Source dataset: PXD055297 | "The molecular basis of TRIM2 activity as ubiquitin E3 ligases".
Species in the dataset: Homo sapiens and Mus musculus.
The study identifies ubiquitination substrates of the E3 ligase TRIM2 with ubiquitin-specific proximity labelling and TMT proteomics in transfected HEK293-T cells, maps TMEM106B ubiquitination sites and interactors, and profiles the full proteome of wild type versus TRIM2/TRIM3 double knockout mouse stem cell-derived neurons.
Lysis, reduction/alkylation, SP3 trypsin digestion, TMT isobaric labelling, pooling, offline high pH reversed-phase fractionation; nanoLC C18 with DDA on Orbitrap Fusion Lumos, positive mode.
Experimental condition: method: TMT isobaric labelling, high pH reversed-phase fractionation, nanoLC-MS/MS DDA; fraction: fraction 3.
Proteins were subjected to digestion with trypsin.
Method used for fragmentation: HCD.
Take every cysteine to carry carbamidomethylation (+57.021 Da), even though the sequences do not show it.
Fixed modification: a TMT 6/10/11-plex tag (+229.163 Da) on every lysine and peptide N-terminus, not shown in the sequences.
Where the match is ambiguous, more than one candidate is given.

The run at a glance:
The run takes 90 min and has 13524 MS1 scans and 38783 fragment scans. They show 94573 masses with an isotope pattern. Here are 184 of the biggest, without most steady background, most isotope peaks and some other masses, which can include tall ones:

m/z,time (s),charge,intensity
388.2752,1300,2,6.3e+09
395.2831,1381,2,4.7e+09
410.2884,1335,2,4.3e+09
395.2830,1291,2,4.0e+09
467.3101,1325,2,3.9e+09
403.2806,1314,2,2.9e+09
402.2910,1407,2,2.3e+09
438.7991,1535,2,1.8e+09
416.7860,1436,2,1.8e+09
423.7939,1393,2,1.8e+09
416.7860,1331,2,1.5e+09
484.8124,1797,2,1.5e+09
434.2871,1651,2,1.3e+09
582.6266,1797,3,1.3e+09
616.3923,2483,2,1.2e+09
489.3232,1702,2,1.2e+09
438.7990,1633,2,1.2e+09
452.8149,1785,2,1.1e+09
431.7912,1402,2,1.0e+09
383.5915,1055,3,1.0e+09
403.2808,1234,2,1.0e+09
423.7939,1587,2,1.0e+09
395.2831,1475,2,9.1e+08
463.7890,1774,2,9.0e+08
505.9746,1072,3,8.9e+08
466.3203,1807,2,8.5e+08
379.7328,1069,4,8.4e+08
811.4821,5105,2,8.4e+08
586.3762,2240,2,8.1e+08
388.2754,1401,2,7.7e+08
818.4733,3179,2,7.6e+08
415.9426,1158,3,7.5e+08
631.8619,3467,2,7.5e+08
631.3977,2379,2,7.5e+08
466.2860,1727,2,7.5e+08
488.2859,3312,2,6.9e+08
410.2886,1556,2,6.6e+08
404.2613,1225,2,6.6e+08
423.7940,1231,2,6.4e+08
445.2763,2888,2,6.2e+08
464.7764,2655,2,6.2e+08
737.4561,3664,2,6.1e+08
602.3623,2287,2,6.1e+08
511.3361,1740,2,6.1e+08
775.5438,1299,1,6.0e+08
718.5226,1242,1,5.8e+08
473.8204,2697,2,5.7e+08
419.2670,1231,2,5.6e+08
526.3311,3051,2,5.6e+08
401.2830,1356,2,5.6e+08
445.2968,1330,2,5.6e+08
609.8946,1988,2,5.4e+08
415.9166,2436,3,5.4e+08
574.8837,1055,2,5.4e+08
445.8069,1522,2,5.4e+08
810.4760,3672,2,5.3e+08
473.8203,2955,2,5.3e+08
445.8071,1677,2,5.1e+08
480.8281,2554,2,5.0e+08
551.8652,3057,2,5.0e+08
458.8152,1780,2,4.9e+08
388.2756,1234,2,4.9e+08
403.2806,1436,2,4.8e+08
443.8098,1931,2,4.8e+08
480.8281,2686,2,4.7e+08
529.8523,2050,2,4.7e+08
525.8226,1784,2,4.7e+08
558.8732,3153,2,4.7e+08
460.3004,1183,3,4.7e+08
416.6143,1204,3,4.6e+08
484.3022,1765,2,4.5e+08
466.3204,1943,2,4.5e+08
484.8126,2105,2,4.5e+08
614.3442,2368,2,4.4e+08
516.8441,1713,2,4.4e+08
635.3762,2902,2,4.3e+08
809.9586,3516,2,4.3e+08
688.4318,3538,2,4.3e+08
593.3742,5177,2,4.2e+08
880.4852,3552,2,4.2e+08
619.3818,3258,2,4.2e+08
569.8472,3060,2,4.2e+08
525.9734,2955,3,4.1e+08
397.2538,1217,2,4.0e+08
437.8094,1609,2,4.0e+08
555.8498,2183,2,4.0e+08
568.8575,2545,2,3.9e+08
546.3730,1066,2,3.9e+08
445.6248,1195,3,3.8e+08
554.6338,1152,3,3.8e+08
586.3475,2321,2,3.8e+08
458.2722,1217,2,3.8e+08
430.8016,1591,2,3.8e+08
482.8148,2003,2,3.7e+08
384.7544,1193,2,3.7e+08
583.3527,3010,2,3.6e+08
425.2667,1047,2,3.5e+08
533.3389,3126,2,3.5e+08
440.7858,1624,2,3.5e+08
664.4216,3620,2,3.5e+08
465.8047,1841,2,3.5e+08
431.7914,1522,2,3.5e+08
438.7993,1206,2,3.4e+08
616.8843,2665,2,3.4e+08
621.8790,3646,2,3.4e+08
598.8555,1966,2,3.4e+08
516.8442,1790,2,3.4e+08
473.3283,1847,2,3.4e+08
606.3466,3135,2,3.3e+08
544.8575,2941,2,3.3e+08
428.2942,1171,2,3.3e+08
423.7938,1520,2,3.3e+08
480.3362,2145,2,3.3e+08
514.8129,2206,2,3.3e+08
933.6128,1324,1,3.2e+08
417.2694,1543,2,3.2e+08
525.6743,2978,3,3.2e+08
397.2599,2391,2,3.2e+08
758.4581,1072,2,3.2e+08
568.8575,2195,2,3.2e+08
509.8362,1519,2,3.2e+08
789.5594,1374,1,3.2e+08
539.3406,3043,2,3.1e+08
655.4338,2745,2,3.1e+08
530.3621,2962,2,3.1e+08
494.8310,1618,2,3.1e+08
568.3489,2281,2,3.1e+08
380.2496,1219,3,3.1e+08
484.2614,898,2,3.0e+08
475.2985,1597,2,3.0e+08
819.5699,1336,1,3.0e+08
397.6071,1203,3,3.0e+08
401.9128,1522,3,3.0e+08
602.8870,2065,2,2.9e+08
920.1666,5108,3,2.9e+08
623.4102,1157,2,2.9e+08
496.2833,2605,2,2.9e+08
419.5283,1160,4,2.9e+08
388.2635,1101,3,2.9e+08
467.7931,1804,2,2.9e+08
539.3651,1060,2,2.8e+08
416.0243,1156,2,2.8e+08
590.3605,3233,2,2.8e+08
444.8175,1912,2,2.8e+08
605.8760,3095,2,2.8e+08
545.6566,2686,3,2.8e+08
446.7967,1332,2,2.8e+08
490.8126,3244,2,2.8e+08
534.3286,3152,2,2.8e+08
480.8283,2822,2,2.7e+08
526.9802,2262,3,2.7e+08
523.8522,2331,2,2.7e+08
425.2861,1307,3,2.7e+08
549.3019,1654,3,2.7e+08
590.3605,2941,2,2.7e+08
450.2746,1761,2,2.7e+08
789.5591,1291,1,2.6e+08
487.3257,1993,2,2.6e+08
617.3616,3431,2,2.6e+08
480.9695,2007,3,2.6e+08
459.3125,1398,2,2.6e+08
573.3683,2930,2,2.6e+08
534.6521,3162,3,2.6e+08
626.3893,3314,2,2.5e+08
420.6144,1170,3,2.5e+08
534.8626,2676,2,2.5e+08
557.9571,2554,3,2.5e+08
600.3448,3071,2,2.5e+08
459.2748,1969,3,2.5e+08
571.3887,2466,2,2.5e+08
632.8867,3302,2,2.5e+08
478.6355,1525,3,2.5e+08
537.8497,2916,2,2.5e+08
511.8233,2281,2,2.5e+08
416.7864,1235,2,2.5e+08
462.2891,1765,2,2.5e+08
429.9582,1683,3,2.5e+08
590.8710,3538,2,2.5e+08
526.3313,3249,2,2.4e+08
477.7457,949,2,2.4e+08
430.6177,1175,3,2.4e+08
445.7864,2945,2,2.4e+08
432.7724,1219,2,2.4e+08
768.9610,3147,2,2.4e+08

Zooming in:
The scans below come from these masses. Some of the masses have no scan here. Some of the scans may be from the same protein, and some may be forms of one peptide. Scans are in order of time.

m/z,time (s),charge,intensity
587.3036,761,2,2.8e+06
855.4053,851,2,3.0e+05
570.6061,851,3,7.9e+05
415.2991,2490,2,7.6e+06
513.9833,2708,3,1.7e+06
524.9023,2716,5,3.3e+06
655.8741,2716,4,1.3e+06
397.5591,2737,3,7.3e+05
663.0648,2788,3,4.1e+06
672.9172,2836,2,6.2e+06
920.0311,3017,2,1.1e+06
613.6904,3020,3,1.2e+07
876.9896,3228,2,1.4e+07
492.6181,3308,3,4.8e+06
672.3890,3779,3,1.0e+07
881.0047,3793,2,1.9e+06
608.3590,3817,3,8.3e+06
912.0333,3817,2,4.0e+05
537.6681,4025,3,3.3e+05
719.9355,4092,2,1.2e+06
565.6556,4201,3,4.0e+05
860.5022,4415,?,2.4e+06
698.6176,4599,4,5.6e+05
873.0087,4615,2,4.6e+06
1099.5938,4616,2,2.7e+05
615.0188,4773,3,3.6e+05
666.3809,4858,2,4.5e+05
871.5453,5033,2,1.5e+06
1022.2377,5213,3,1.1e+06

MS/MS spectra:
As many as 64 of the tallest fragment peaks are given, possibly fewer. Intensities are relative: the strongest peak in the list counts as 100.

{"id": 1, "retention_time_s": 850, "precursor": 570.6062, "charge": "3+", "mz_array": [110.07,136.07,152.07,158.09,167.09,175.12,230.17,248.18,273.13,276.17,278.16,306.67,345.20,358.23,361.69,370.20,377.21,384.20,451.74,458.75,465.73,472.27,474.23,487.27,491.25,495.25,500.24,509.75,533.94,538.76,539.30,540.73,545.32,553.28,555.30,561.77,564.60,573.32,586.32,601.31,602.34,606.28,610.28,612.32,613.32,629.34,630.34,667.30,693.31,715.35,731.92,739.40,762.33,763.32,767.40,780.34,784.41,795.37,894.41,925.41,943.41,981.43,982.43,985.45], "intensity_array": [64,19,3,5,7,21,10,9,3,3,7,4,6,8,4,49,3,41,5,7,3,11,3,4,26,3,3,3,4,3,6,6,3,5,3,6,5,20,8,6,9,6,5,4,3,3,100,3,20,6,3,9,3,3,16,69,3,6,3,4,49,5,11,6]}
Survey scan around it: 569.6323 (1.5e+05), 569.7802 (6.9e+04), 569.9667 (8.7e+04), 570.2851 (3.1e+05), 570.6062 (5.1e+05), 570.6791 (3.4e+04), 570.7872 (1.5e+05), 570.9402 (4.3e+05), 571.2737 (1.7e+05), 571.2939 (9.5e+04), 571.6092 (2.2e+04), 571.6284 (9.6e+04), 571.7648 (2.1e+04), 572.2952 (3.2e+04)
Explained peaks:
- y(1) +R, 175.12
- y(2) +T, 276.17
- y(3) +T, 377.21
- y(4) +N, 491.25
- y(5) +D, 606.28
- y(6) +S, 693.31
- y(7) +S, 780.34
- y(8) +Y, 943.41
- y(9)++ +H, 540.73
- b(1) +Q, 358.23
- b(2) +N, 472.27
- b(3) +T, 573.32
- b(4) +G, 630.34
- b(5) +H, 767.40
- b(5)++, 384.20
- b(6)++ +Y, 465.73
- b(9)++ +SSD, 610.28
- b(10)++ +N, 667.30
- y(1)-NH3, 158.09
- y(4)-NH3, 474.23
- y(7)-H2O, 762.33
- y(7)-NH3, 763.32
- b(4)-H2O, 612.32
- b(4)-NH3, 613.32
- b(7)-H2O++, 500.24
- a(3), 545.32
- a(4), 602.34
- a(5), 739.40
- p-H2O+++, 564.60
- Imm-H, 110.07
- Imm-Y, 136.07
- intact tag, 230.17
Candidate: QNTGHYSSDNTTR
Confidence: 99%

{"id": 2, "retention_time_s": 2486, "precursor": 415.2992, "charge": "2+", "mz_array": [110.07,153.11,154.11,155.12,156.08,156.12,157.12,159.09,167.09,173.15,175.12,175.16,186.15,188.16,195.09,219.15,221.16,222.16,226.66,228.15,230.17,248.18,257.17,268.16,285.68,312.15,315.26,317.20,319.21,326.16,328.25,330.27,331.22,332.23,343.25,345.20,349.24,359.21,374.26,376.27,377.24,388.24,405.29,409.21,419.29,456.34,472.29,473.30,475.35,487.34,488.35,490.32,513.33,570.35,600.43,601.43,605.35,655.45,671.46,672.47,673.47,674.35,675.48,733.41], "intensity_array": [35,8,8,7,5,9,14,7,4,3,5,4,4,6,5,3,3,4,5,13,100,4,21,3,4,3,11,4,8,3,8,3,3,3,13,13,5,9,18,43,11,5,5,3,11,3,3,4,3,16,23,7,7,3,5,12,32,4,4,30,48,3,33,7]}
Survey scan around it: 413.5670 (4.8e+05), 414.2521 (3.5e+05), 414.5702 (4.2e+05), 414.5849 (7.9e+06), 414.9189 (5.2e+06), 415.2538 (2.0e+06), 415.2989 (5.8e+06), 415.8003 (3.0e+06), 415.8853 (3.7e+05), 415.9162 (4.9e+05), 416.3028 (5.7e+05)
Explained peaks: no assignments
Candidate: no reliable match

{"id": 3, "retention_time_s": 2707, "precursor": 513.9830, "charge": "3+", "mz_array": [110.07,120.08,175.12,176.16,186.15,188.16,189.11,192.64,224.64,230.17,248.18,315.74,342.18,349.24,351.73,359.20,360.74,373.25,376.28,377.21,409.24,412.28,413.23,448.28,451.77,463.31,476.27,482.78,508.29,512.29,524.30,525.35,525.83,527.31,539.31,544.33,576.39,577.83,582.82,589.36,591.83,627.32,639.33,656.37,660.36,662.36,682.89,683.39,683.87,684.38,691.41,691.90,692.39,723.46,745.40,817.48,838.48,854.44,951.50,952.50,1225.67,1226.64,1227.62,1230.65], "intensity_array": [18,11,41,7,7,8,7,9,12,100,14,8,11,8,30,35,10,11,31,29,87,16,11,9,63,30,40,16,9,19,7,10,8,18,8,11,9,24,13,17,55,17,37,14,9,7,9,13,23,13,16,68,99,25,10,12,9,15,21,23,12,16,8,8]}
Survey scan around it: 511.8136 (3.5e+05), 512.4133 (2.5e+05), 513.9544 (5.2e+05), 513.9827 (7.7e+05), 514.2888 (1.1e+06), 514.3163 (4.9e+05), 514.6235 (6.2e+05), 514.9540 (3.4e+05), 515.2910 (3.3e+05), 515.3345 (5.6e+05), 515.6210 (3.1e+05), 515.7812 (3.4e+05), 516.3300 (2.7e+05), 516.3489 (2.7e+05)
Explained peaks:
- y(1) +K, 376.28
- y(2) +S, 463.31
- y(3) +I, 576.39
- y(4) +F, 723.46
- b(2)++ +KD, 351.73
- b(3) +D, 817.48
- b(3)++, 409.24
- b(4)++ +F, 482.78
- Imm-F, 120.08
- intact tag, 230.17
Candidate: KDDFISK
Confidence: 98%

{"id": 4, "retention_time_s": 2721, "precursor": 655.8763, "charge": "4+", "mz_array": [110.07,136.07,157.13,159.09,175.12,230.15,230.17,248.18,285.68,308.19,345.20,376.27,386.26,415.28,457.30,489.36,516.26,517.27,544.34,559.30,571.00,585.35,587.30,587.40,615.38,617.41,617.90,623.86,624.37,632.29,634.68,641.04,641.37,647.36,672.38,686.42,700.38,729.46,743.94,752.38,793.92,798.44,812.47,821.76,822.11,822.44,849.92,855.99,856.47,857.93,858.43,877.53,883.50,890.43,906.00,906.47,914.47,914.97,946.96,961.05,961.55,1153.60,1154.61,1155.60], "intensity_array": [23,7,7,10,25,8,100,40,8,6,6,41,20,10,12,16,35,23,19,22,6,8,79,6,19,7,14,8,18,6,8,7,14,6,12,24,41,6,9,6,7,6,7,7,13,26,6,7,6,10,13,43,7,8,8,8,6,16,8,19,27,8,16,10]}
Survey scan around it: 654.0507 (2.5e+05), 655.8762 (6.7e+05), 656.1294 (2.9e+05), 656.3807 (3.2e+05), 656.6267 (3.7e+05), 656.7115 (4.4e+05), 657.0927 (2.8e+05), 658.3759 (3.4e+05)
Explained peaks:
- y(1) +K, 376.27
- y(2) +L, 489.36
- y(3) +Q, 617.41
- y(5) +PY, 877.53
- y(6)++ +K, 617.90
- y(7)++ +H, 686.42
- y(8)++ +D, 743.94
- y(9)++ +H, 812.47
- y(10)++ +S, 855.99
- y(12)++ +PL, 961.05
- y(12)+++, 641.04
- b(1) +D, 345.20
- b(3) +GN, 516.26
- b(4) +A, 587.30
- b(5) +I, 700.38
- a(4), 559.30
- Imm-H, 110.07
- Imm-Y, 136.07
- intact tag, 230.17
- y(12)+++ 13C, 641.37
- y(12)++ 13C, 961.55
Candidate: DGNAIPLSHDHKPYQLK
Confidence: 99%

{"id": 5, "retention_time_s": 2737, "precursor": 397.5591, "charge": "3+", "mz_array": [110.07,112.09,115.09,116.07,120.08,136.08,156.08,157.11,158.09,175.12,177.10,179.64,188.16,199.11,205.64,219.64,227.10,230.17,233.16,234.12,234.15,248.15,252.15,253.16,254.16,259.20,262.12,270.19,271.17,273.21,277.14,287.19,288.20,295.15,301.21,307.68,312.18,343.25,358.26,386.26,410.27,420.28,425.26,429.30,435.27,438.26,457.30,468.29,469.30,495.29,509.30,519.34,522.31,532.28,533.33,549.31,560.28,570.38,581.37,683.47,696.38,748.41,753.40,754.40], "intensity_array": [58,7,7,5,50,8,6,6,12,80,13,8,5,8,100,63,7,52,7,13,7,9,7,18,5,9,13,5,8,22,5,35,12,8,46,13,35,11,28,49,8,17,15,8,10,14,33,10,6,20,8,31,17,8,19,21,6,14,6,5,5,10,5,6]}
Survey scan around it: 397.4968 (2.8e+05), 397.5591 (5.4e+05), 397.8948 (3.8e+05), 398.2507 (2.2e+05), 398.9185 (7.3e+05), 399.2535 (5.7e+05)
Explained peaks:
- y(1) +R, 175.12
- y(2) +I, 288.20
- y(3) +F, 435.27
- y(4) +N, 549.31
- y(5) +F, 696.38
- y(6) +G, 753.40
- b(1) +A, 301.21
- b(2) +H, 438.26
- b(2)++, 219.64
- b(3) +G, 495.29
- b(3)++, 248.15
- y(1)-H2O, 157.11
- y(1)-NH3, 158.09
- y(2)-H2O, 270.19
- y(2)-NH3, 271.17
- y(4)-NH3, 532.28
- a(1), 273.21
- a(2), 410.27
- Imm-H, 110.07
- Imm-R-NH3, 112.09
- Imm-F, 120.08
- intact tag, 230.17
Candidate: AHGFNFIR
Confidence: 99%

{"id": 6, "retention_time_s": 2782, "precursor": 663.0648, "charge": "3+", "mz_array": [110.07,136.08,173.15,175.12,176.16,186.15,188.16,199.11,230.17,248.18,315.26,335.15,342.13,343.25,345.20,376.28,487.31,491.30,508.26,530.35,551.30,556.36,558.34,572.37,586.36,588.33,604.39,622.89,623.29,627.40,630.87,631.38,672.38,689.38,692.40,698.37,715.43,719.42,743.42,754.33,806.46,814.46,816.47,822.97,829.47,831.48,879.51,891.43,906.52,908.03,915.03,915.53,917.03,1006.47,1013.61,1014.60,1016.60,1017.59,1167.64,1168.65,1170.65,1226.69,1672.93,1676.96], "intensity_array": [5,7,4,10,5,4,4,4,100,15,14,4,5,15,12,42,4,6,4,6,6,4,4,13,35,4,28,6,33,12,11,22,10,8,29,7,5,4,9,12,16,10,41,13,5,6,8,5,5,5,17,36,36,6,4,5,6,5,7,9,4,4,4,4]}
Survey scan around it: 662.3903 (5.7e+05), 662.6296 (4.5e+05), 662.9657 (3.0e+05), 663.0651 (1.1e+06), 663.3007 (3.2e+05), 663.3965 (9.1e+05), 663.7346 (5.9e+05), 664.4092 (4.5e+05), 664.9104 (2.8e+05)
Explained peaks:
- y(1) +K, 376.28
- y(2) +D, 491.30
- y(3) +L, 604.39
- y(4) +D, 719.42
- y(5) +P, 816.47
- y(7)++ +AK, 622.89
- y(9)++ +NA, 715.43
- y(12)++ +GSA, 822.97
- b(1) +I, 343.25
- b(3) +GS, 487.31
- b(4) +A, 558.34
- b(5) +N, 672.38
- b(6) +A, 743.42
- b(7) +A, 814.46
- b(8)++ +K, 586.36
- b(10)++ +PD, 692.40
- b(12)++ +LD, 806.46
- a(1), 315.26
- a(4), 530.35
- intact tag, 230.17
Candidate: IGSANAAKPDLDK
Confidence: 99%

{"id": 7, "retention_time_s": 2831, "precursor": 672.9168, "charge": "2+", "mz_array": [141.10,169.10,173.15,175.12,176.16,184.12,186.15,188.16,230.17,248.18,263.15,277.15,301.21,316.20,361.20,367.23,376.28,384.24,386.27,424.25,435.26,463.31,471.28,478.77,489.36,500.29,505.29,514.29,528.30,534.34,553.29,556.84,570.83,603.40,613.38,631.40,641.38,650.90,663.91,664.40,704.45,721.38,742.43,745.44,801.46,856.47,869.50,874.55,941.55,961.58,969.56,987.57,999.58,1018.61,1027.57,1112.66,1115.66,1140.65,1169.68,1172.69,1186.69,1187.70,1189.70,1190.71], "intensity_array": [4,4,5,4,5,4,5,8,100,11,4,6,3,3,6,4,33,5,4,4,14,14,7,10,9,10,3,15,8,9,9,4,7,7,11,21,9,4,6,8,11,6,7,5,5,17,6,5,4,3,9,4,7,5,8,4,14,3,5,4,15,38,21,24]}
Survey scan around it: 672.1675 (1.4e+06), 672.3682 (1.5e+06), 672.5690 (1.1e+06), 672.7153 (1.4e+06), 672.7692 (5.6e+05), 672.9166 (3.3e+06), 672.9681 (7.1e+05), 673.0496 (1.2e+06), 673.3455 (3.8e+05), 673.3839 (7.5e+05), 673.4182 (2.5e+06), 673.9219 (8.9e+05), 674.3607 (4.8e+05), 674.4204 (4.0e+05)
Explained peaks:
- y(1) +K, 376.28
- y(2) +I, 489.36
- y(3) +N, 603.40
- y(4) +T, 704.45
- y(6) +GL, 874.55
- y(7) +S, 961.58
- y(8) +G, 1018.61
- b(2) +PG, 384.24
- b(3) +S, 471.28
- b(4) +G, 528.30
- b(5) +L, 641.38
- b(6) +T, 742.43
- b(7) +N, 856.47
- b(8) +I, 969.56
- p-H2O++, 663.91
- p-NH3++, 664.40
- intact tag, 230.17
Candidate: PGSGLTNIK
Confidence: 99%

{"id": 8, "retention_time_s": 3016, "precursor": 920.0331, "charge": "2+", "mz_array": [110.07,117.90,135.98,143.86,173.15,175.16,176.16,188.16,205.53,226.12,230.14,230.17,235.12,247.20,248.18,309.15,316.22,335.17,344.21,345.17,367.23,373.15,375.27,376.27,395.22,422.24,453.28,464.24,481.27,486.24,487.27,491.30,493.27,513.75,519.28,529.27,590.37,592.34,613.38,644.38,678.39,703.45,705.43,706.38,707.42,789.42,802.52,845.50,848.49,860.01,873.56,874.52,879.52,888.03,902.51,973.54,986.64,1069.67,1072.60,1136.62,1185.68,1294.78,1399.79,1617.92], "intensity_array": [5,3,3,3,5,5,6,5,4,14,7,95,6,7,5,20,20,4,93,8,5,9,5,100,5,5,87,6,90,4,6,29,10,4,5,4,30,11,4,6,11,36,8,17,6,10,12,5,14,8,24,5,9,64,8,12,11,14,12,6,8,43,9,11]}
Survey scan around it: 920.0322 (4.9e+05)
Explained peaks:
- y(1) +K, 376.27
- y(2) +D, 491.30
- y(3) +V, 590.37
- y(4) +L, 703.45
- y(5) +V, 802.52
- y(6) +A, 873.56
- y(7) +I, 986.64
- b(1) +N, 344.21
- b(2) +H, 481.27
- b(4) +PQ, 706.38
- y(10)-CH4SO, 1294.78
- b(2)-NH3, 464.24
- b(5)-CH4SO, 789.42
- b(6)-CH4SO, 902.51
- b(7)-CH4SO, 973.54
- b(9)-CH4SO, 1185.68
- b(11)-CH4SO, 1399.79
- a(1), 316.22
- a(2), 453.28
- a(4), 678.39
- p-CH4SO++, 888.03
- int. PQ, 226.12
- int. HP, 235.12
- int. PQM[Oxidation], 373.15
- int. PQM[Oxidation]I, 486.24
- Imm-H, 110.07
- intact tag, 230.17
Candidate: NHPQM[Oxidation]IAVLVDK
Confidence: 99%

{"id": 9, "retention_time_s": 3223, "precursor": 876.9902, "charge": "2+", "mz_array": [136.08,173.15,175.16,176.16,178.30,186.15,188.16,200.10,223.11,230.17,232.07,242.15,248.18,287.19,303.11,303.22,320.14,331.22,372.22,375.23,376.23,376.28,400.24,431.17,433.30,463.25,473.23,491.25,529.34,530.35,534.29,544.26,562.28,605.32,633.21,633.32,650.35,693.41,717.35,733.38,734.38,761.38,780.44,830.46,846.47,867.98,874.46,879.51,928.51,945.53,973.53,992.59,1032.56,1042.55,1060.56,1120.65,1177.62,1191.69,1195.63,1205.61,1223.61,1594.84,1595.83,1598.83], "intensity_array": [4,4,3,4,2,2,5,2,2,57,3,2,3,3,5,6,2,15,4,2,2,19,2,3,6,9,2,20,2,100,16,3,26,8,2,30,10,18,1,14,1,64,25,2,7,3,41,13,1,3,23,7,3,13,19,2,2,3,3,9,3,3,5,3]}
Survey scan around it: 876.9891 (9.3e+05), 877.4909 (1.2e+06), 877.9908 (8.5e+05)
Explained peaks:
- y(1) +K, 376.28
- y(2) +G, 433.30
- y(3) +P, 530.35
- y(4) +Y, 693.41
- y(5) +S, 780.44
- y(6) +V, 879.51
- y(7) +L, 992.59
- y(8) +Q, 1120.65
- y(9) +A, 1191.69
- b(1) +T, 331.22
- b(2) +C, 491.25
- b(3) +A, 562.28
- b(4) +A, 633.32
- b(5) +Q, 761.38
- b(6) +L, 874.46
- b(7) +V, 973.53
- b(8) +S, 1060.56
- b(9) +Y, 1223.61
- b(2)-H2O, 473.23
- b(8)-H2O, 1042.55
- b(9)-H2O, 1205.61
- a(1), 303.22
- a(2), 463.25
- a(3), 534.29
- a(4), 605.32
- a(5), 733.38
- a(6), 846.47
- a(7), 945.53
- a(8), 1032.56
- a(9), 1195.63
- p-H2O++, 867.98
- int. AQ, 200.10
- int. CA, 232.07
- int. QL, 242.15
- int. CAA, 303.11
- int. CAAQ, 431.17
- Imm-Y, 136.08
- intact tag, 230.17
Candidate: TCAAQLVSYPGK
Confidence: 99%

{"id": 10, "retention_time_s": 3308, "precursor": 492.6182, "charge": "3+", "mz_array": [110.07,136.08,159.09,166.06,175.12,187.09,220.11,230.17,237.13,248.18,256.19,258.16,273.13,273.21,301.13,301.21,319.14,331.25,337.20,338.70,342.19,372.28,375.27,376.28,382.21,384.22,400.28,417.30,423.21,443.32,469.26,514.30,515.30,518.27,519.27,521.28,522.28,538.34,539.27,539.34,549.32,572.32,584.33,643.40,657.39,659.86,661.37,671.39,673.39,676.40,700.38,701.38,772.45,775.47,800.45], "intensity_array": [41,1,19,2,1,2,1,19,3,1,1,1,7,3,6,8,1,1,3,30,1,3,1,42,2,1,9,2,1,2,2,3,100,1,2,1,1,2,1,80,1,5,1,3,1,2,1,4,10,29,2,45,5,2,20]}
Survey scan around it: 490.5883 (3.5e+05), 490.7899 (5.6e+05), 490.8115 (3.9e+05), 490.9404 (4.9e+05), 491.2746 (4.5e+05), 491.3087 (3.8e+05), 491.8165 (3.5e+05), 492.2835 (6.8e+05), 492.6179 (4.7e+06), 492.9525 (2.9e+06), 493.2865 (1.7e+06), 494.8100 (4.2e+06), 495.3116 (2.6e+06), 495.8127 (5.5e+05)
Explained peaks:
- y(1) +K, 376.28
- y(2) +Y, 539.34
- y(3) +H, 676.40
- y(3)++, 338.70
- y(4) +V, 775.47
- b(1) +A, 301.21
- b(2) +V, 400.28
- b(3) +D, 515.30
- b(4) +W, 701.38
- b(5) +V, 800.45
- b(6)++ +H, 469.26
- a(1), 273.21
- a(2), 372.28
- a(4), 673.39
- a(5), 772.45
- int. VH, 237.13
- int. HY-CO, 273.13
- int. HY, 301.13
- int. WVH, 423.21
- Imm-H, 110.07
- Imm-Y, 136.08
- Imm-W, 159.09
- intact tag, 230.17
Candidate: AVDWVHYK
Confidence: 99%

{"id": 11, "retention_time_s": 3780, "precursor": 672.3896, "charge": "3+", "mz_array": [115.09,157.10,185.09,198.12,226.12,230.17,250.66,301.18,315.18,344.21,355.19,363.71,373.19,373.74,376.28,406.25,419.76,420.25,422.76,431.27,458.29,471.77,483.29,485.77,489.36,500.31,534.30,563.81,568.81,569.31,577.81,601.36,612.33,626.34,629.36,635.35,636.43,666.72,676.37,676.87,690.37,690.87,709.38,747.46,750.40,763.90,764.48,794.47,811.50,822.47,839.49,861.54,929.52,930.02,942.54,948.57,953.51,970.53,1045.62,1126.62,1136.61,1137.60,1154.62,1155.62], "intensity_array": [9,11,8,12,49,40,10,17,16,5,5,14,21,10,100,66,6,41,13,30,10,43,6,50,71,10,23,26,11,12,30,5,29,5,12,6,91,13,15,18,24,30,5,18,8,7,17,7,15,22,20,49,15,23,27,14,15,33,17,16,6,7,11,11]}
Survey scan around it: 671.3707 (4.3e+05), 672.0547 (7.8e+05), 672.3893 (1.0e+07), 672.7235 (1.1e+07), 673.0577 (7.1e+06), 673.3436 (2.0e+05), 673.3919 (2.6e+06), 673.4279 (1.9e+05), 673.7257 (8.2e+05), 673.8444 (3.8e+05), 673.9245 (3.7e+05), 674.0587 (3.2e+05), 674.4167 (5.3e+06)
Explained peaks:
- y(1) +K, 376.28
- y(2) +I, 489.36
- y(3) +F, 636.43
- y(4) +Q, 764.48
- y(5) +P, 861.54
- y(5)++, 431.27
- y(6) +S, 948.57
- y(7) +P, 1045.62
- b(1) +N, 344.21
- b(2) +R, 500.31
- b(2)++, 250.66
- b(3) +E, 629.36
- b(3)++, 315.18
- b(4)++ +P, 363.71
- b(5) +L, 839.49
- b(5)++, 420.25
- b(6) +M, 970.53
- b(6)++, 485.77
- b(7)++ +P, 534.30
- b(8) +S, 1154.62
- b(8)++, 577.81
- b(9)++ +P, 626.34
- b(10)++ +Q, 690.37
- b(11)++ +F, 763.90
- y(4)-NH3, 747.46
- y(5)-NH3++, 422.76
- b(2)-NH3, 483.29
- b(3)-NH3, 612.33
- b(4)-NH3, 709.38
- b(4)-NH3++, 355.19
- b(5)-NH3, 822.47
- b(6)-NH3, 953.51
- b(8)-H2O, 1136.61
- b(8)-NH3, 1137.60
- b(8)-H2O++, 568.81
- a(3), 601.36
- a(5), 811.50
- a(6), 942.54
- a(8), 1126.62
- p-NH3+++, 666.72
- int. PS-CO, 157.10
- int. PS, 185.09
- int. PQ-CO, 198.12
- int. PQ, 226.12
- int. PQF, 373.19
- intact tag, 230.17
- b(8)-H2O++ 13C, 569.31
- b(10)++ 13C, 690.87
- b(8) 13C, 1155.62
Candidate: NREPLMPSPQFIK
Confidence: 99%

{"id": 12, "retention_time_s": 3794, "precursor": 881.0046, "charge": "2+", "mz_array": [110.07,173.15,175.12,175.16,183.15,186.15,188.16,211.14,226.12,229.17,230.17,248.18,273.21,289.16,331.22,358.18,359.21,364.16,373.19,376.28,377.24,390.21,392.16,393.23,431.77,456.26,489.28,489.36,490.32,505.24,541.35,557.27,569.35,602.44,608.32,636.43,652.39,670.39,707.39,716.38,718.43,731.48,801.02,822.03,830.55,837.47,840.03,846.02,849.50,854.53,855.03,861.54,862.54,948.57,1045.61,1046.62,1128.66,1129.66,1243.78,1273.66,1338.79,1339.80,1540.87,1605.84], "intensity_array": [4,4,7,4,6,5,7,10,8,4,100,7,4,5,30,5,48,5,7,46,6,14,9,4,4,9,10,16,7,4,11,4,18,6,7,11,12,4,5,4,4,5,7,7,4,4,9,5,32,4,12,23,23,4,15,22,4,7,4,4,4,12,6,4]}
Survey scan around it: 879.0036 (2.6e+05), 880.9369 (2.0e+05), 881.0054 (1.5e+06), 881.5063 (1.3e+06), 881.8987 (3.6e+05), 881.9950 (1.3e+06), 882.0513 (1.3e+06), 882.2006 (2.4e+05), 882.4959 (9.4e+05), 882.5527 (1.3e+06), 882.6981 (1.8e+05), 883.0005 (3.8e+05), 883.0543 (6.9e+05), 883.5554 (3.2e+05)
Against scan 11, this peptide measures about 254.15 Da lighter. Shared peaks include that scan's y(1), y(2), y(3), y(5) and y(6). Moved by the same mass: scan 11's b(6) to 716.38 (b(4) here).
Explained peaks:
- y(1) +K, 376.28
- y(2) +I, 489.36
- y(3) +F, 636.43
- y(5) +PQ, 861.54
- y(6) +S, 948.57
- b(1) +E, 359.21
- b(2) +P, 456.26
- b(3) +L, 569.35
- b(4) +M[Oxidation], 716.38
- y(8)-CH4SO, 1128.66
- y(10)-CH4SO, 1338.79
- b(4)-CH4SO, 652.39
- a(1), 331.22
- a(3), 541.35
- int. PLM[Oxidation], 358.18
- int. PQF, 373.19
- int. PSPQF, 557.27
- intact tag, 230.17
- y(5) 13C, 862.54
Candidate: EPLM[Oxidation]PSPQFIK
Confidence: 99%

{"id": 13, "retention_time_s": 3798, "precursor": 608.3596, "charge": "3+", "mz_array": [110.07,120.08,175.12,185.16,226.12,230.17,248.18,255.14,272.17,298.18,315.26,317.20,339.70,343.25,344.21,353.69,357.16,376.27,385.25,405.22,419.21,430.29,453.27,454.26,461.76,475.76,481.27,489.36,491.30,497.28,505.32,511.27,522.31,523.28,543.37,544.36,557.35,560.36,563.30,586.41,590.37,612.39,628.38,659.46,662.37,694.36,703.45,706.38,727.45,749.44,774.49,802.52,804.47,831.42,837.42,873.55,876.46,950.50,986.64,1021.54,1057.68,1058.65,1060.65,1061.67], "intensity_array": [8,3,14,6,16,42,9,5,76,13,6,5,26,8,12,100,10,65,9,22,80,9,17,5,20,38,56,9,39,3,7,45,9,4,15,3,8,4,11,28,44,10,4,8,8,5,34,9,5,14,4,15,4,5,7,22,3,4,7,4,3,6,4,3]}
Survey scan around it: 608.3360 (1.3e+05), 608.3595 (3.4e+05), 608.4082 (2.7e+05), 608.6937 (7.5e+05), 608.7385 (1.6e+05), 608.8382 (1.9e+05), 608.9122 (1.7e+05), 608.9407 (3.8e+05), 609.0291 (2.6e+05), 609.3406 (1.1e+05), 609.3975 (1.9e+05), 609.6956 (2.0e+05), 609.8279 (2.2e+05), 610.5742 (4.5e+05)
Compared with scan 8, the neutral mass is about 15.99 Da lighter. Recurring here: scan 8's b(4), y(1), y(2), y(3), y(4), y(5), y(6) and y(7).
Explained peaks:
- y(1) +K, 376.27
- y(2) +D, 491.30
- y(3) +V, 590.37
- y(4) +L, 703.45
- y(5) +V, 802.52
- y(6) +A, 873.55
- y(7) +I, 986.64
- b(1) +N, 344.21
- b(2) +H, 481.27
- b(4) +PQ, 706.38
- b(4)++, 353.69
- b(5) +M, 837.42
- b(5)++, 419.21
- b(6) +I, 950.50
- b(6)++, 475.76
- b(7) +A, 1021.54
- b(7)++, 511.27
- a(2), 453.27
- int. PQ, 226.12
- int. PQM, 357.16
- Imm-H, 110.07
- intact tag, 230.17
Candidate: NHPQMIAVLVDK
Confidence: 99%

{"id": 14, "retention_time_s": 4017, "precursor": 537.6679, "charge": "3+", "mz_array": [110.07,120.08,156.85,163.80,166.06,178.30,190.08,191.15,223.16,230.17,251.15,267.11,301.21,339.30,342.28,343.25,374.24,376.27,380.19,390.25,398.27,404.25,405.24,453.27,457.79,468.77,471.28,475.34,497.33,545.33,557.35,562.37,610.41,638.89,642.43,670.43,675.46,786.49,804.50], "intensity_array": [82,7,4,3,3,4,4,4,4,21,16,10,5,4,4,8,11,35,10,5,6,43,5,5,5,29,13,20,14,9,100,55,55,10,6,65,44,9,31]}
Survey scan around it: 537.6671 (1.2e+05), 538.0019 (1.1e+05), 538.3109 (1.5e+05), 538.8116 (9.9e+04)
Explained peaks:
- y(1) +K, 376.27
- y(2) +V, 475.34
- y(3) +S, 562.37
- y(4) +L, 675.46
- y(5) +E, 804.50
- y(6)++ +H, 471.28
- b(1) +I, 343.25
- b(3) +VD, 557.35
- b(4) +I, 670.43
- b(5)++ +H, 404.25
- b(6)++ +E, 468.77
- y(5)-H2O, 786.49
- int. IH-CO, 223.16
- int. IH, 251.15
- int. HE, 267.11
- int. IHE, 380.19
- Imm-H, 110.07
- intact tag, 230.17
Candidate: IVDIHELSVK
Confidence: 99%

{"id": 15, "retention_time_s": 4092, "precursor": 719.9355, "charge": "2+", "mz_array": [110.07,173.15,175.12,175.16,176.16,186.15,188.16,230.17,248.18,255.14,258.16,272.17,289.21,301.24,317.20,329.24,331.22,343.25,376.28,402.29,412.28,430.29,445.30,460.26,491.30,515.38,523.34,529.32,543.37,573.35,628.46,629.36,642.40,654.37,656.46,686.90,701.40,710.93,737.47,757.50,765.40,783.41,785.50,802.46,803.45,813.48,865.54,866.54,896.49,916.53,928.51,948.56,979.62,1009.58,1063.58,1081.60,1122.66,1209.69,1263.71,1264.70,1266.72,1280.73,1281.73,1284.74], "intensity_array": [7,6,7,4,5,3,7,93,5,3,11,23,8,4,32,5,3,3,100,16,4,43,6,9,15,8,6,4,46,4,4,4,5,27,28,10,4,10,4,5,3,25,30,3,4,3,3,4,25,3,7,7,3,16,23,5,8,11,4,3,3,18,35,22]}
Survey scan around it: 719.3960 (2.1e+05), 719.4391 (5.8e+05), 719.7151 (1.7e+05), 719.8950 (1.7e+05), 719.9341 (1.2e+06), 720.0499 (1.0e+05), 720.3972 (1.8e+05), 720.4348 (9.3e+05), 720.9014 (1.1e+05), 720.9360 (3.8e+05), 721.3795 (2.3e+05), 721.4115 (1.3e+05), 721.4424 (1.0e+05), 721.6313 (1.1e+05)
Explained peaks:
- y(1) +K, 376.28
- y(2) +D, 491.30
- y(3) +Y, 654.37
- y(4) +E, 783.41
- y(5) +L, 896.49
- y(6) +L, 1009.58
- y(7) +L, 1122.66
- b(1) +S, 317.20
- b(2) +L, 430.29
- b(3) +L, 543.37
- b(4) +L, 656.46
- b(5) +E, 785.50
- b(6) +Y, 948.56
- b(7) +D, 1063.58
- y(4)-H2O, 765.40
- b(2)-H2O, 412.28
- a(1), 289.21
- a(2), 402.29
- a(3), 515.38
- a(4), 628.46
- a(5), 757.50
- p-H2O++, 710.93
- intact tag, 230.17
Candidate: SLLLEYDK
Confidence: 90%
Further peaks fit a co-eluting peptide: TEIQTLFK, charge 2, m/z 719.44; its peaks: b(2) 460.26, y(2) 523.34, b(3) 573.35, b(4) 701.40, y(4) 737.47, y(5) 865.54

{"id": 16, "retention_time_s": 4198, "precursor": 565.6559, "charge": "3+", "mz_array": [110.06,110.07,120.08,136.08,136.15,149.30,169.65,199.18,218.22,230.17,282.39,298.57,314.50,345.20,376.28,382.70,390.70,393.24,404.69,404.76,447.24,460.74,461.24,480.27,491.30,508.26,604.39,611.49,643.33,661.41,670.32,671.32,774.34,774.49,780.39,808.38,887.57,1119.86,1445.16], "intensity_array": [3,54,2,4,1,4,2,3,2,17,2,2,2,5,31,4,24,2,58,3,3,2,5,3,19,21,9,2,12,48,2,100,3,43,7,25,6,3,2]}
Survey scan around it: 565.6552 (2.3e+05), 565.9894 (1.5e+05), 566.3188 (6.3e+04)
Explained peaks:
- y(1) +K, 376.28
- y(2) +D, 491.30
- y(3) +I, 604.39
- y(4) +G, 661.41
- y(5) +L, 774.49
- b(1) +D, 345.20
- b(2) +Y, 508.26
- b(3) +Y, 671.32
- b(4) +H, 808.38
- b(4)++, 404.69
- b(5)++ +I, 461.24
- a(2), 480.27
- a(3), 643.33
- a(4), 780.39
- Imm-H, 110.07
- Imm-Y, 136.08
- intact tag, 230.17
Candidate: DYYHILGIDK
Confidence: 99%

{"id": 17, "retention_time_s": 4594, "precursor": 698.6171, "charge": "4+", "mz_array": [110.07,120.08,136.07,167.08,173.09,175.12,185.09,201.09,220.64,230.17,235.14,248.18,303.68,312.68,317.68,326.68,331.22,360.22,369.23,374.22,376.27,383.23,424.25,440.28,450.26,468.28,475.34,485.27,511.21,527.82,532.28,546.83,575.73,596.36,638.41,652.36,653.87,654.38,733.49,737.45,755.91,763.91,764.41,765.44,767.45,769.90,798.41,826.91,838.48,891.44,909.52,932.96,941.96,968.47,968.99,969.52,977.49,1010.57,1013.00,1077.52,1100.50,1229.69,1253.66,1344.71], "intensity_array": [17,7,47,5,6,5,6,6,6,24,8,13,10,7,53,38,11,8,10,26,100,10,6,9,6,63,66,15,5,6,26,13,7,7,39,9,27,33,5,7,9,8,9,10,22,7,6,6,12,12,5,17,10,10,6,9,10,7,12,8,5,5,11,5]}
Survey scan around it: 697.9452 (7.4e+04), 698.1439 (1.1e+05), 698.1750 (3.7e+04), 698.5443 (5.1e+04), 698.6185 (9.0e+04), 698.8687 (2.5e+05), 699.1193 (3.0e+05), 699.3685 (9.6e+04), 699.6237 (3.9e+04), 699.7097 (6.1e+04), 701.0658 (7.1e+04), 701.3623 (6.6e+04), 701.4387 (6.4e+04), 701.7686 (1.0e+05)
Explained peaks:
- y(1) +K, 376.27
- y(2) +V, 475.34
- y(3) +Y, 638.41
- y(4) +E, 767.45
- y(5) +A, 838.48
- y(6) +A, 909.52
- y(7) +T, 1010.57
- y(10) +GGE, 1253.66
- b(1) +T, 331.22
- b(2) +H, 468.28
- b(4) +PS, 652.36
- b(4)++, 326.68
- b(5) +I, 765.44
- b(5)++, 383.23
- b(7)++ +FG, 485.27
- b(9) +IF, 1229.69
- b(10) +D, 1344.71
- b(12)++ +GH, 769.90
- b(13)++ +G, 798.41
- b(14)++ +G, 826.91
- b(15)++ +E, 891.44
- b(16)++ +T, 941.96
- b(17)++ +A, 977.49
- b(18)++ +A, 1013.00
- b(19)++ +E, 1077.52
- b(2)-H2O, 450.26
- b(4)-H2O++, 317.68
- b(5)-H2O++, 374.22
- b(16)-H2O++, 932.96
- b(17)-H2O++, 968.47
- a(2), 440.28
- a(5), 737.45
- int. PS-H2O, 167.08
- int. TA, 173.09
- int. PS, 185.09
- int. AE, 201.09
- Imm-H, 110.07
- Imm-F, 120.08
- Imm-Y, 136.07
- intact tag, 230.17
Candidate: THPSIFGIFDGHGGETAAEYVK
Confidence: 99%

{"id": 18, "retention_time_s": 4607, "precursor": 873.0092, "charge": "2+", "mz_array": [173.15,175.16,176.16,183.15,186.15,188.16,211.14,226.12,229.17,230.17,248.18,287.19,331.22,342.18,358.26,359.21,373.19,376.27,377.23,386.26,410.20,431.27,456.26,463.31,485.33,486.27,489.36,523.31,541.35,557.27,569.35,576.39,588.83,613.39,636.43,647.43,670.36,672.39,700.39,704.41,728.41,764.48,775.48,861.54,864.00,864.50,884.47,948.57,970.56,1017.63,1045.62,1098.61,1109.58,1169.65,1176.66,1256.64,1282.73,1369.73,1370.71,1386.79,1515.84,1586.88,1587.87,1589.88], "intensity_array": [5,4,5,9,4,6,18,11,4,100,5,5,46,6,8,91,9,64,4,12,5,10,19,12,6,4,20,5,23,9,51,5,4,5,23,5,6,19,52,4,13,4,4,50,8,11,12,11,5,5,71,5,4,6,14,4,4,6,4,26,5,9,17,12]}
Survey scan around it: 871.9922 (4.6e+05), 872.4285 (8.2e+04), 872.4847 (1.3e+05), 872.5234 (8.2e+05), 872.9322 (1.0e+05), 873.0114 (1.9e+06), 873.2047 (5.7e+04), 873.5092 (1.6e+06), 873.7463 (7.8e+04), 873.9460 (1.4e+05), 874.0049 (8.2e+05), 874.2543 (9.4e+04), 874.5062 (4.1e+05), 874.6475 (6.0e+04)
Compared with scan 12, this peptide measures about 15.99 Da lighter. The peaks in common include scan 12's b(1), b(2), b(3), y(1), y(2), y(3), y(5) and y(6). Shifted by that mass: that scan's b(4) to 700.39.
Explained peaks:
- y(1) +K, 376.27
- y(2) +I, 489.36
- y(3) +F, 636.43
- y(4) +Q, 764.48
- y(5) +P, 861.54
- y(5)++, 431.27
- y(6) +S, 948.57
- y(7) +P, 1045.62
- y(7)++, 523.31
- y(8) +M, 1176.66
- y(8)++, 588.83
- y(10) +PL, 1386.79
- b(1) +E, 359.21
- b(2) +P, 456.26
- b(3) +L, 569.35
- b(4) +M, 700.39
- b(6) +PS, 884.47
- b(8) +PQ, 1109.58
- b(9) +F, 1256.64
- b(10) +I, 1369.73
- y(1)-H2O, 358.26
- a(1), 331.22
- a(3), 541.35
- a(4), 672.39
- p-H2O++, 864.00
- p-NH3++, 864.50
- int. PL-CO, 183.15
- int. PL, 211.14
- int. PQ, 226.12
- int. PLM, 342.18
- int. PQF, 373.19
- int. PSPQ, 410.20
- int. PQFI, 486.27
- int. PSPQF, 557.27
- int. PSPQFI, 670.36
- intact tag, 230.17
Candidate: EPLMPSPQFIK
Confidence: 99%

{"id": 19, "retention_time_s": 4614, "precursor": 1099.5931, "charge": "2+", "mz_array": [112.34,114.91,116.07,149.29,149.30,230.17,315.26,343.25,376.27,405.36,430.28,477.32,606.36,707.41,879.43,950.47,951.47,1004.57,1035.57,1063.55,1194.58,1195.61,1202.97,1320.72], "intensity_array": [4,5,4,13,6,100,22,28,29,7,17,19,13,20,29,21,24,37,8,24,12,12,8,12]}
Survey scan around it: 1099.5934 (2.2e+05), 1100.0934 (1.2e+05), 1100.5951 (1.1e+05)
Explained peaks:
- y(1) +K, 376.27
- y(2) +T, 477.32
- y(3) +E, 606.36
- y(4) +T, 707.41
- y(7) +PSL, 1004.57
- b(1) +I, 343.25
- b(2) +S, 430.28
- b(6), 879.43
- b(7) +A, 950.47
- b(8) +L, 1063.55
- b(9) +M, 1194.58
- a(1), 315.26
- intact tag, 230.17
- b(7) 13C, 951.47
Candidate: ISYGNDALMPSLTETK
Confidence: 99%

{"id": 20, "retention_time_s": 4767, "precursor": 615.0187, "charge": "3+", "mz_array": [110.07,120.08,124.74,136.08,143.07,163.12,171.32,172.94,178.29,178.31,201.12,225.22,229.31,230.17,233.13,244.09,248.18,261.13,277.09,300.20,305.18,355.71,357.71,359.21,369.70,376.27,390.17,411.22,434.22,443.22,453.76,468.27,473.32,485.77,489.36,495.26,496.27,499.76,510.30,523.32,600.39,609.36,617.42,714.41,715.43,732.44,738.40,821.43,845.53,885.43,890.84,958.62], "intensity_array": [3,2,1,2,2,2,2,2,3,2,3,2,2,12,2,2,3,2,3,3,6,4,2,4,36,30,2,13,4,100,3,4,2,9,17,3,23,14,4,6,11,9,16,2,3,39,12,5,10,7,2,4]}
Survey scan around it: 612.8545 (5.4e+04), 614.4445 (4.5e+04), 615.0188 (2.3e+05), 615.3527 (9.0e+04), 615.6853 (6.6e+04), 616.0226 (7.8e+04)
Explained peaks:
- y(1) +K, 376.27
- y(2) +L, 489.36
- y(3) +Q, 617.42
- y(4) +D, 732.44
- y(5) +I, 845.53
- y(6) +L, 958.62
- b(1) +E, 359.21
- b(2) +H, 496.27
- b(3) +L, 609.36
- b(3)++, 305.18
- b(4) +E, 738.40
- b(4)++, 369.70
- b(5) +M[Oxidation], 885.43
- b(5)++, 443.22
- b(6)++ +L, 499.76
- y(3)-NH3, 600.39
- b(5)-CH4SO, 821.43
- b(5)-H2O++, 434.22
- int. M[Oxidation]L-CO, 233.13
- int. DQ, 244.09
- int. M[Oxidation]L, 261.13
- int. EM[Oxidation], 277.09
- int. LEM[Oxidation], 390.17
- Imm-H, 110.07
- intact tag, 230.17
Candidate: EHLEM[Oxidation]LIDQLK
Confidence: 99%

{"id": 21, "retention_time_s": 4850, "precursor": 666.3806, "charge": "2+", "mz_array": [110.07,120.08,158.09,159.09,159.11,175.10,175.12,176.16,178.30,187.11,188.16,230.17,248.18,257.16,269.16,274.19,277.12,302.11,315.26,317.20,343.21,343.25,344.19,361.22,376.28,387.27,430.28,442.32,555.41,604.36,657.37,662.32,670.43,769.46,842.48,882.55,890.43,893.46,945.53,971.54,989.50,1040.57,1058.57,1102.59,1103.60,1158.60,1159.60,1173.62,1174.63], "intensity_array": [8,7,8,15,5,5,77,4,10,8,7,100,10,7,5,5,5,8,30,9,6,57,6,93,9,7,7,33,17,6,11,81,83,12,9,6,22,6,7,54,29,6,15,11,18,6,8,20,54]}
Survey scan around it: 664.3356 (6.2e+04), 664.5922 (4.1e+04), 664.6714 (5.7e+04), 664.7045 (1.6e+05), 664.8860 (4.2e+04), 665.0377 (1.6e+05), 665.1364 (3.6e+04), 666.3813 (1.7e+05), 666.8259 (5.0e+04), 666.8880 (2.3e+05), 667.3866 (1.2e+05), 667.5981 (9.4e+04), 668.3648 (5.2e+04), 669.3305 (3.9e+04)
Explained peaks:
- y(1) +R, 175.12
- y(2) +V, 274.19
- y(3) +S, 361.22
- y(5) +WD, 662.32
- y(7) +LD, 890.43
- y(8) +V, 989.50
- b(1) +L, 343.25
- b(2) +V, 442.32
- b(3) +L, 555.41
- b(4) +D, 670.43
- b(6) +WD, 971.54
- b(7) +S, 1058.57
- y(1)-NH3, 158.09
- y(2)-NH3, 257.16
- y(3)-H2O, 343.21
- y(3)-NH3, 344.19
- b(7)-H2O, 1040.57
- a(1), 315.26
- p-H2O++, 657.37
- int. SV-CO, 159.11
- int. SV, 187.11
- int. DW, 302.11
- Imm-W, 159.09
- intact tag, 230.17
Candidate: LVLDWDSVR
Confidence: 99%

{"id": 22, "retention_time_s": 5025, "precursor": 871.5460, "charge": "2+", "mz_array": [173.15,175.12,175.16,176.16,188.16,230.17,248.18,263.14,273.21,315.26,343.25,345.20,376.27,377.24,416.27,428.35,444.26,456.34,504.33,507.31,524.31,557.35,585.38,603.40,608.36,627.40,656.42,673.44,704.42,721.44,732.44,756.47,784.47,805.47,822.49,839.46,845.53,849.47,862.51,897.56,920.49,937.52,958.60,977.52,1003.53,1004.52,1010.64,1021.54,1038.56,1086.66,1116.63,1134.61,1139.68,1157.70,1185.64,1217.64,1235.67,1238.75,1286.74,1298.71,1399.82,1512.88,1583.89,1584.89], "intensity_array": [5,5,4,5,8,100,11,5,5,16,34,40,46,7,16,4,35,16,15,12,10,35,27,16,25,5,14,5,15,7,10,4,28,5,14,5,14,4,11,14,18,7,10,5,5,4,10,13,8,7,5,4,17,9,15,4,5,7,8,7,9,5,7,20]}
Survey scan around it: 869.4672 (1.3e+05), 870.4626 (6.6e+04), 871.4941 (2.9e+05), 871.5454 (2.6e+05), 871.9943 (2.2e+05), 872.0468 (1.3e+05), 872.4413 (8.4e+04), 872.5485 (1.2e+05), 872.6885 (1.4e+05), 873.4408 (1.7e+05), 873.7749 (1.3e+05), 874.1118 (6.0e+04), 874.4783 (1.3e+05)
Explained peaks:
- y(1) +K, 376.27
- y(2) +Q, 504.33
- y(3) +V, 603.40
- y(4) +E, 732.44
- y(5) +L, 845.53
- y(6) +I, 958.60
- y(7) +Q, 1086.66
- y(8) +A, 1157.70
- y(9) +E, 1286.74
- y(10) +L, 1399.82
- b(1) +L, 343.25
- b(2) +L, 456.34
- b(3) +E, 585.38
- b(4) +A, 656.42
- b(5) +Q, 784.47
- b(6) +I, 897.56
- b(7) +L, 1010.64
- b(8) +E, 1139.68
- b(9) +V, 1238.75
- a(1), 315.26
- a(2), 428.35
- a(5), 756.47
- intact tag, 230.17
Candidate: LLEAQILEVQK
Confidence: 99%
Further peaks fit a co-eluting peptide: DVLFTDTITMK, charge 2, m/z 871.49; its peaks: b(2) 444.26, y(2) 507.31, b(3) 557.35, y(3) 608.36, b(4) 704.42, y(4) 721.44, b(5) 805.47, y(5) 822.49, b(6) 920.49, y(6) 937.52, b(7) 1021.54, y(7) 1038.56, y(8) 1185.64, b(9) 1235.67, y(9) 1298.71

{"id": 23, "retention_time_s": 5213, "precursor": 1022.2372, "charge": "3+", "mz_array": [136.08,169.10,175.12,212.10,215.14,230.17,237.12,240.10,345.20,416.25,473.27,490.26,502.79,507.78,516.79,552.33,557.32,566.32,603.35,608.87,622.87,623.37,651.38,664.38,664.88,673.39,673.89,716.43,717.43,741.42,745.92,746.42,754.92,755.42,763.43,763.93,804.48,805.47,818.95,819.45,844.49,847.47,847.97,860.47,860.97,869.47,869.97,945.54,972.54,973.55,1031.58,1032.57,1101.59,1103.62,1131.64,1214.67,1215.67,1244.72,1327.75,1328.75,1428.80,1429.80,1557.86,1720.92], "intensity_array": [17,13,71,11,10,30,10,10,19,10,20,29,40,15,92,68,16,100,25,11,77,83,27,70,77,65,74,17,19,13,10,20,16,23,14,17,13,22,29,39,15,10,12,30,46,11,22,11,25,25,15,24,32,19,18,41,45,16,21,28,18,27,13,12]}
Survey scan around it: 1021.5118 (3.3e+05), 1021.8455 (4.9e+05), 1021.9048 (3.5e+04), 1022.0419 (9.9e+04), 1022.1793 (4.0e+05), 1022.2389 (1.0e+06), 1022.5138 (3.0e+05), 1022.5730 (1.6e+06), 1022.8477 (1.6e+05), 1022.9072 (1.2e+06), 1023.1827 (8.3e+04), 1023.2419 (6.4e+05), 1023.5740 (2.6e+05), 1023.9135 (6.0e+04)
Explained peaks:
- y(1) +R, 175.12
- y(4) +SID, 490.26
- y(5) +L, 603.35
- y(6) +I, 716.43
- y(7) +Q, 844.49
- y(8) +Q, 972.54
- y(9) +E, 1101.59
- y(10) +L, 1214.67
- y(11) +I, 1327.75
- y(11)++, 664.38
- y(12) +T, 1428.80
- y(14)++ +YQ, 860.47
- b(1) +D, 345.20
- b(3)++ +KE, 416.25
- b(4) +N, 945.54
- b(4)++, 473.27
- b(5) +S, 1032.57
- b(5)++, 516.79
- b(6) +V, 1131.64
- b(6)++, 566.32
- b(7) +L, 1244.72
- b(7)++, 622.87
- b(8)++ +T, 673.39
- b(9)++ +Y, 754.92
- b(10)++ +Q, 818.95
- b(11)++ +T, 869.47
- y(4)-NH3++, 237.12
- b(5)-H2O++, 507.78
- b(6)-H2O++, 557.32
- b(8)-NH3, 1328.75
- b(9)-H2O++, 745.92
- b(11)-NH3, 1720.92
- b(11)-NH3++, 860.97
- b(13)-H2O++, 973.55
- int. LT, 215.14
- Imm-Y, 136.08
- intact tag, 230.17
- b(7)++ 13C, 623.37
- y(11)++ 13C, 664.88
- b(8)++ 13C, 673.89
- b(9)++ 13C, 755.42
- b(10)++ 13C, 819.45
- b(11)++ 13C, 869.97
- y(10) 13C, 1215.67
- y(12) 13C, 1429.80
Candidate: DKENSVLTYQTILEQQILSIDR
Confidence: 99%

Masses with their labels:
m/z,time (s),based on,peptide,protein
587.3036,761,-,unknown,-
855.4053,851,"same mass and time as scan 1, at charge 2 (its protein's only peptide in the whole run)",QNTGHYSSDNTTR,Tmeff2 (rests on one peptide)
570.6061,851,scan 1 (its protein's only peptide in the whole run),QNTGHYSSDNTTR,Tmeff2 (rests on one peptide)
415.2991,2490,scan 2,unknown,-
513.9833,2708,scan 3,KDDFISK,Gcc2
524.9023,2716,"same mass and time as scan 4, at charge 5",DGNAIPLSHDHKPYQLK,Ppm1l
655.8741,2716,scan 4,DGNAIPLSHDHKPYQLK,Ppm1l
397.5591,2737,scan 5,AHGFNFIR,Nt5c2
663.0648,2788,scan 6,IGSANAAKPDLDK,Tomm70
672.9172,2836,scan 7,PGSGLTNIK,App
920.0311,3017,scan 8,NHPQM[Oxidation]IAVLVDK,Ncbp1
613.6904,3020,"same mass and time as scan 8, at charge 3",NHPQM[Oxidation]IAVLVDK,Ncbp1
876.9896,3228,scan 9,TCAAQLVSYPGK,Ncbp1
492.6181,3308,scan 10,AVDWVHYK,Nt5c2
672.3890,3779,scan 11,NREPLMPSPQFIK,Tomm70
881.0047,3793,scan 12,EPLM[Oxidation]PSPQFIK,Tomm70
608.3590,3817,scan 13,NHPQMIAVLVDK,Ncbp1
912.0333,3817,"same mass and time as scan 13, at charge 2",NHPQMIAVLVDK,Ncbp1
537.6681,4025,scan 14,IVDIHELSVK,Sos1
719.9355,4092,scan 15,SLLLEYDK,Gcc2
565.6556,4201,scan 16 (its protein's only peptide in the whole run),DYYHILGIDK,Dnajb4 (rests on one peptide)
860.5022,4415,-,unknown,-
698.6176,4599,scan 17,THPSIFGIFDGHGGETAAEYVK,Ppm1l
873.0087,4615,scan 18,EPLMPSPQFIK,Tomm70
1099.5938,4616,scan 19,ISYGNDALMPSLTETK,App
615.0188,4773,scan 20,EHLEM[Oxidation]LIDQLK,Gcc2
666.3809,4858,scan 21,LVLDWDSVR,Arhgap17
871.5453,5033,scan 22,LLEAQILEVQK,Gcc2
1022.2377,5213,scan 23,DKENSVLTYQTILEQQILSIDR,Ppm1l

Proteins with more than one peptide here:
- Scans 3, 15, 20 and 22: 4 peptides of GRIP and coiled-coil domain-containing protein 2 (Gcc2, Q8CHG3). These scans cover residues 591-597, 1013-1020, 1076-1086 and 1344-1354 of its 1680 residues.
- Scans 4, 17 and 23: 3 peptides of Protein phosphatase 1L (Ppm1l, Q8BHN0). These scans cover residues 119-140, 157-178 and 221-237 of its 360 residues.
- Scans 5 and 10: 2 peptides of Cytosolic purine 5'-nucleotidase (Nt5c2, Q3V1L4). These scans cover residues 122-129 and 204-211 of its 560 residues.
- Scans 6, 11, 12 and 18: 3 peptides of Mitochondrial import receptor subunit TOM70 (Tomm70, Q9CZW5). These scans cover residues 249-261 and 345-357 of its 611 residues.
- Scans 7 and 19: 2 peptides of Amyloid-beta precursor protein (App, P12023). These scans cover residues 586-601 and 654-662 of its 770 residues.
- Scans 8, 9 and 13: 2 peptides of Nuclear cap-binding protein subunit 1 (Ncbp1, Q3UYV9). These scans cover residues 331-342 and 596-607 of its 790 residues.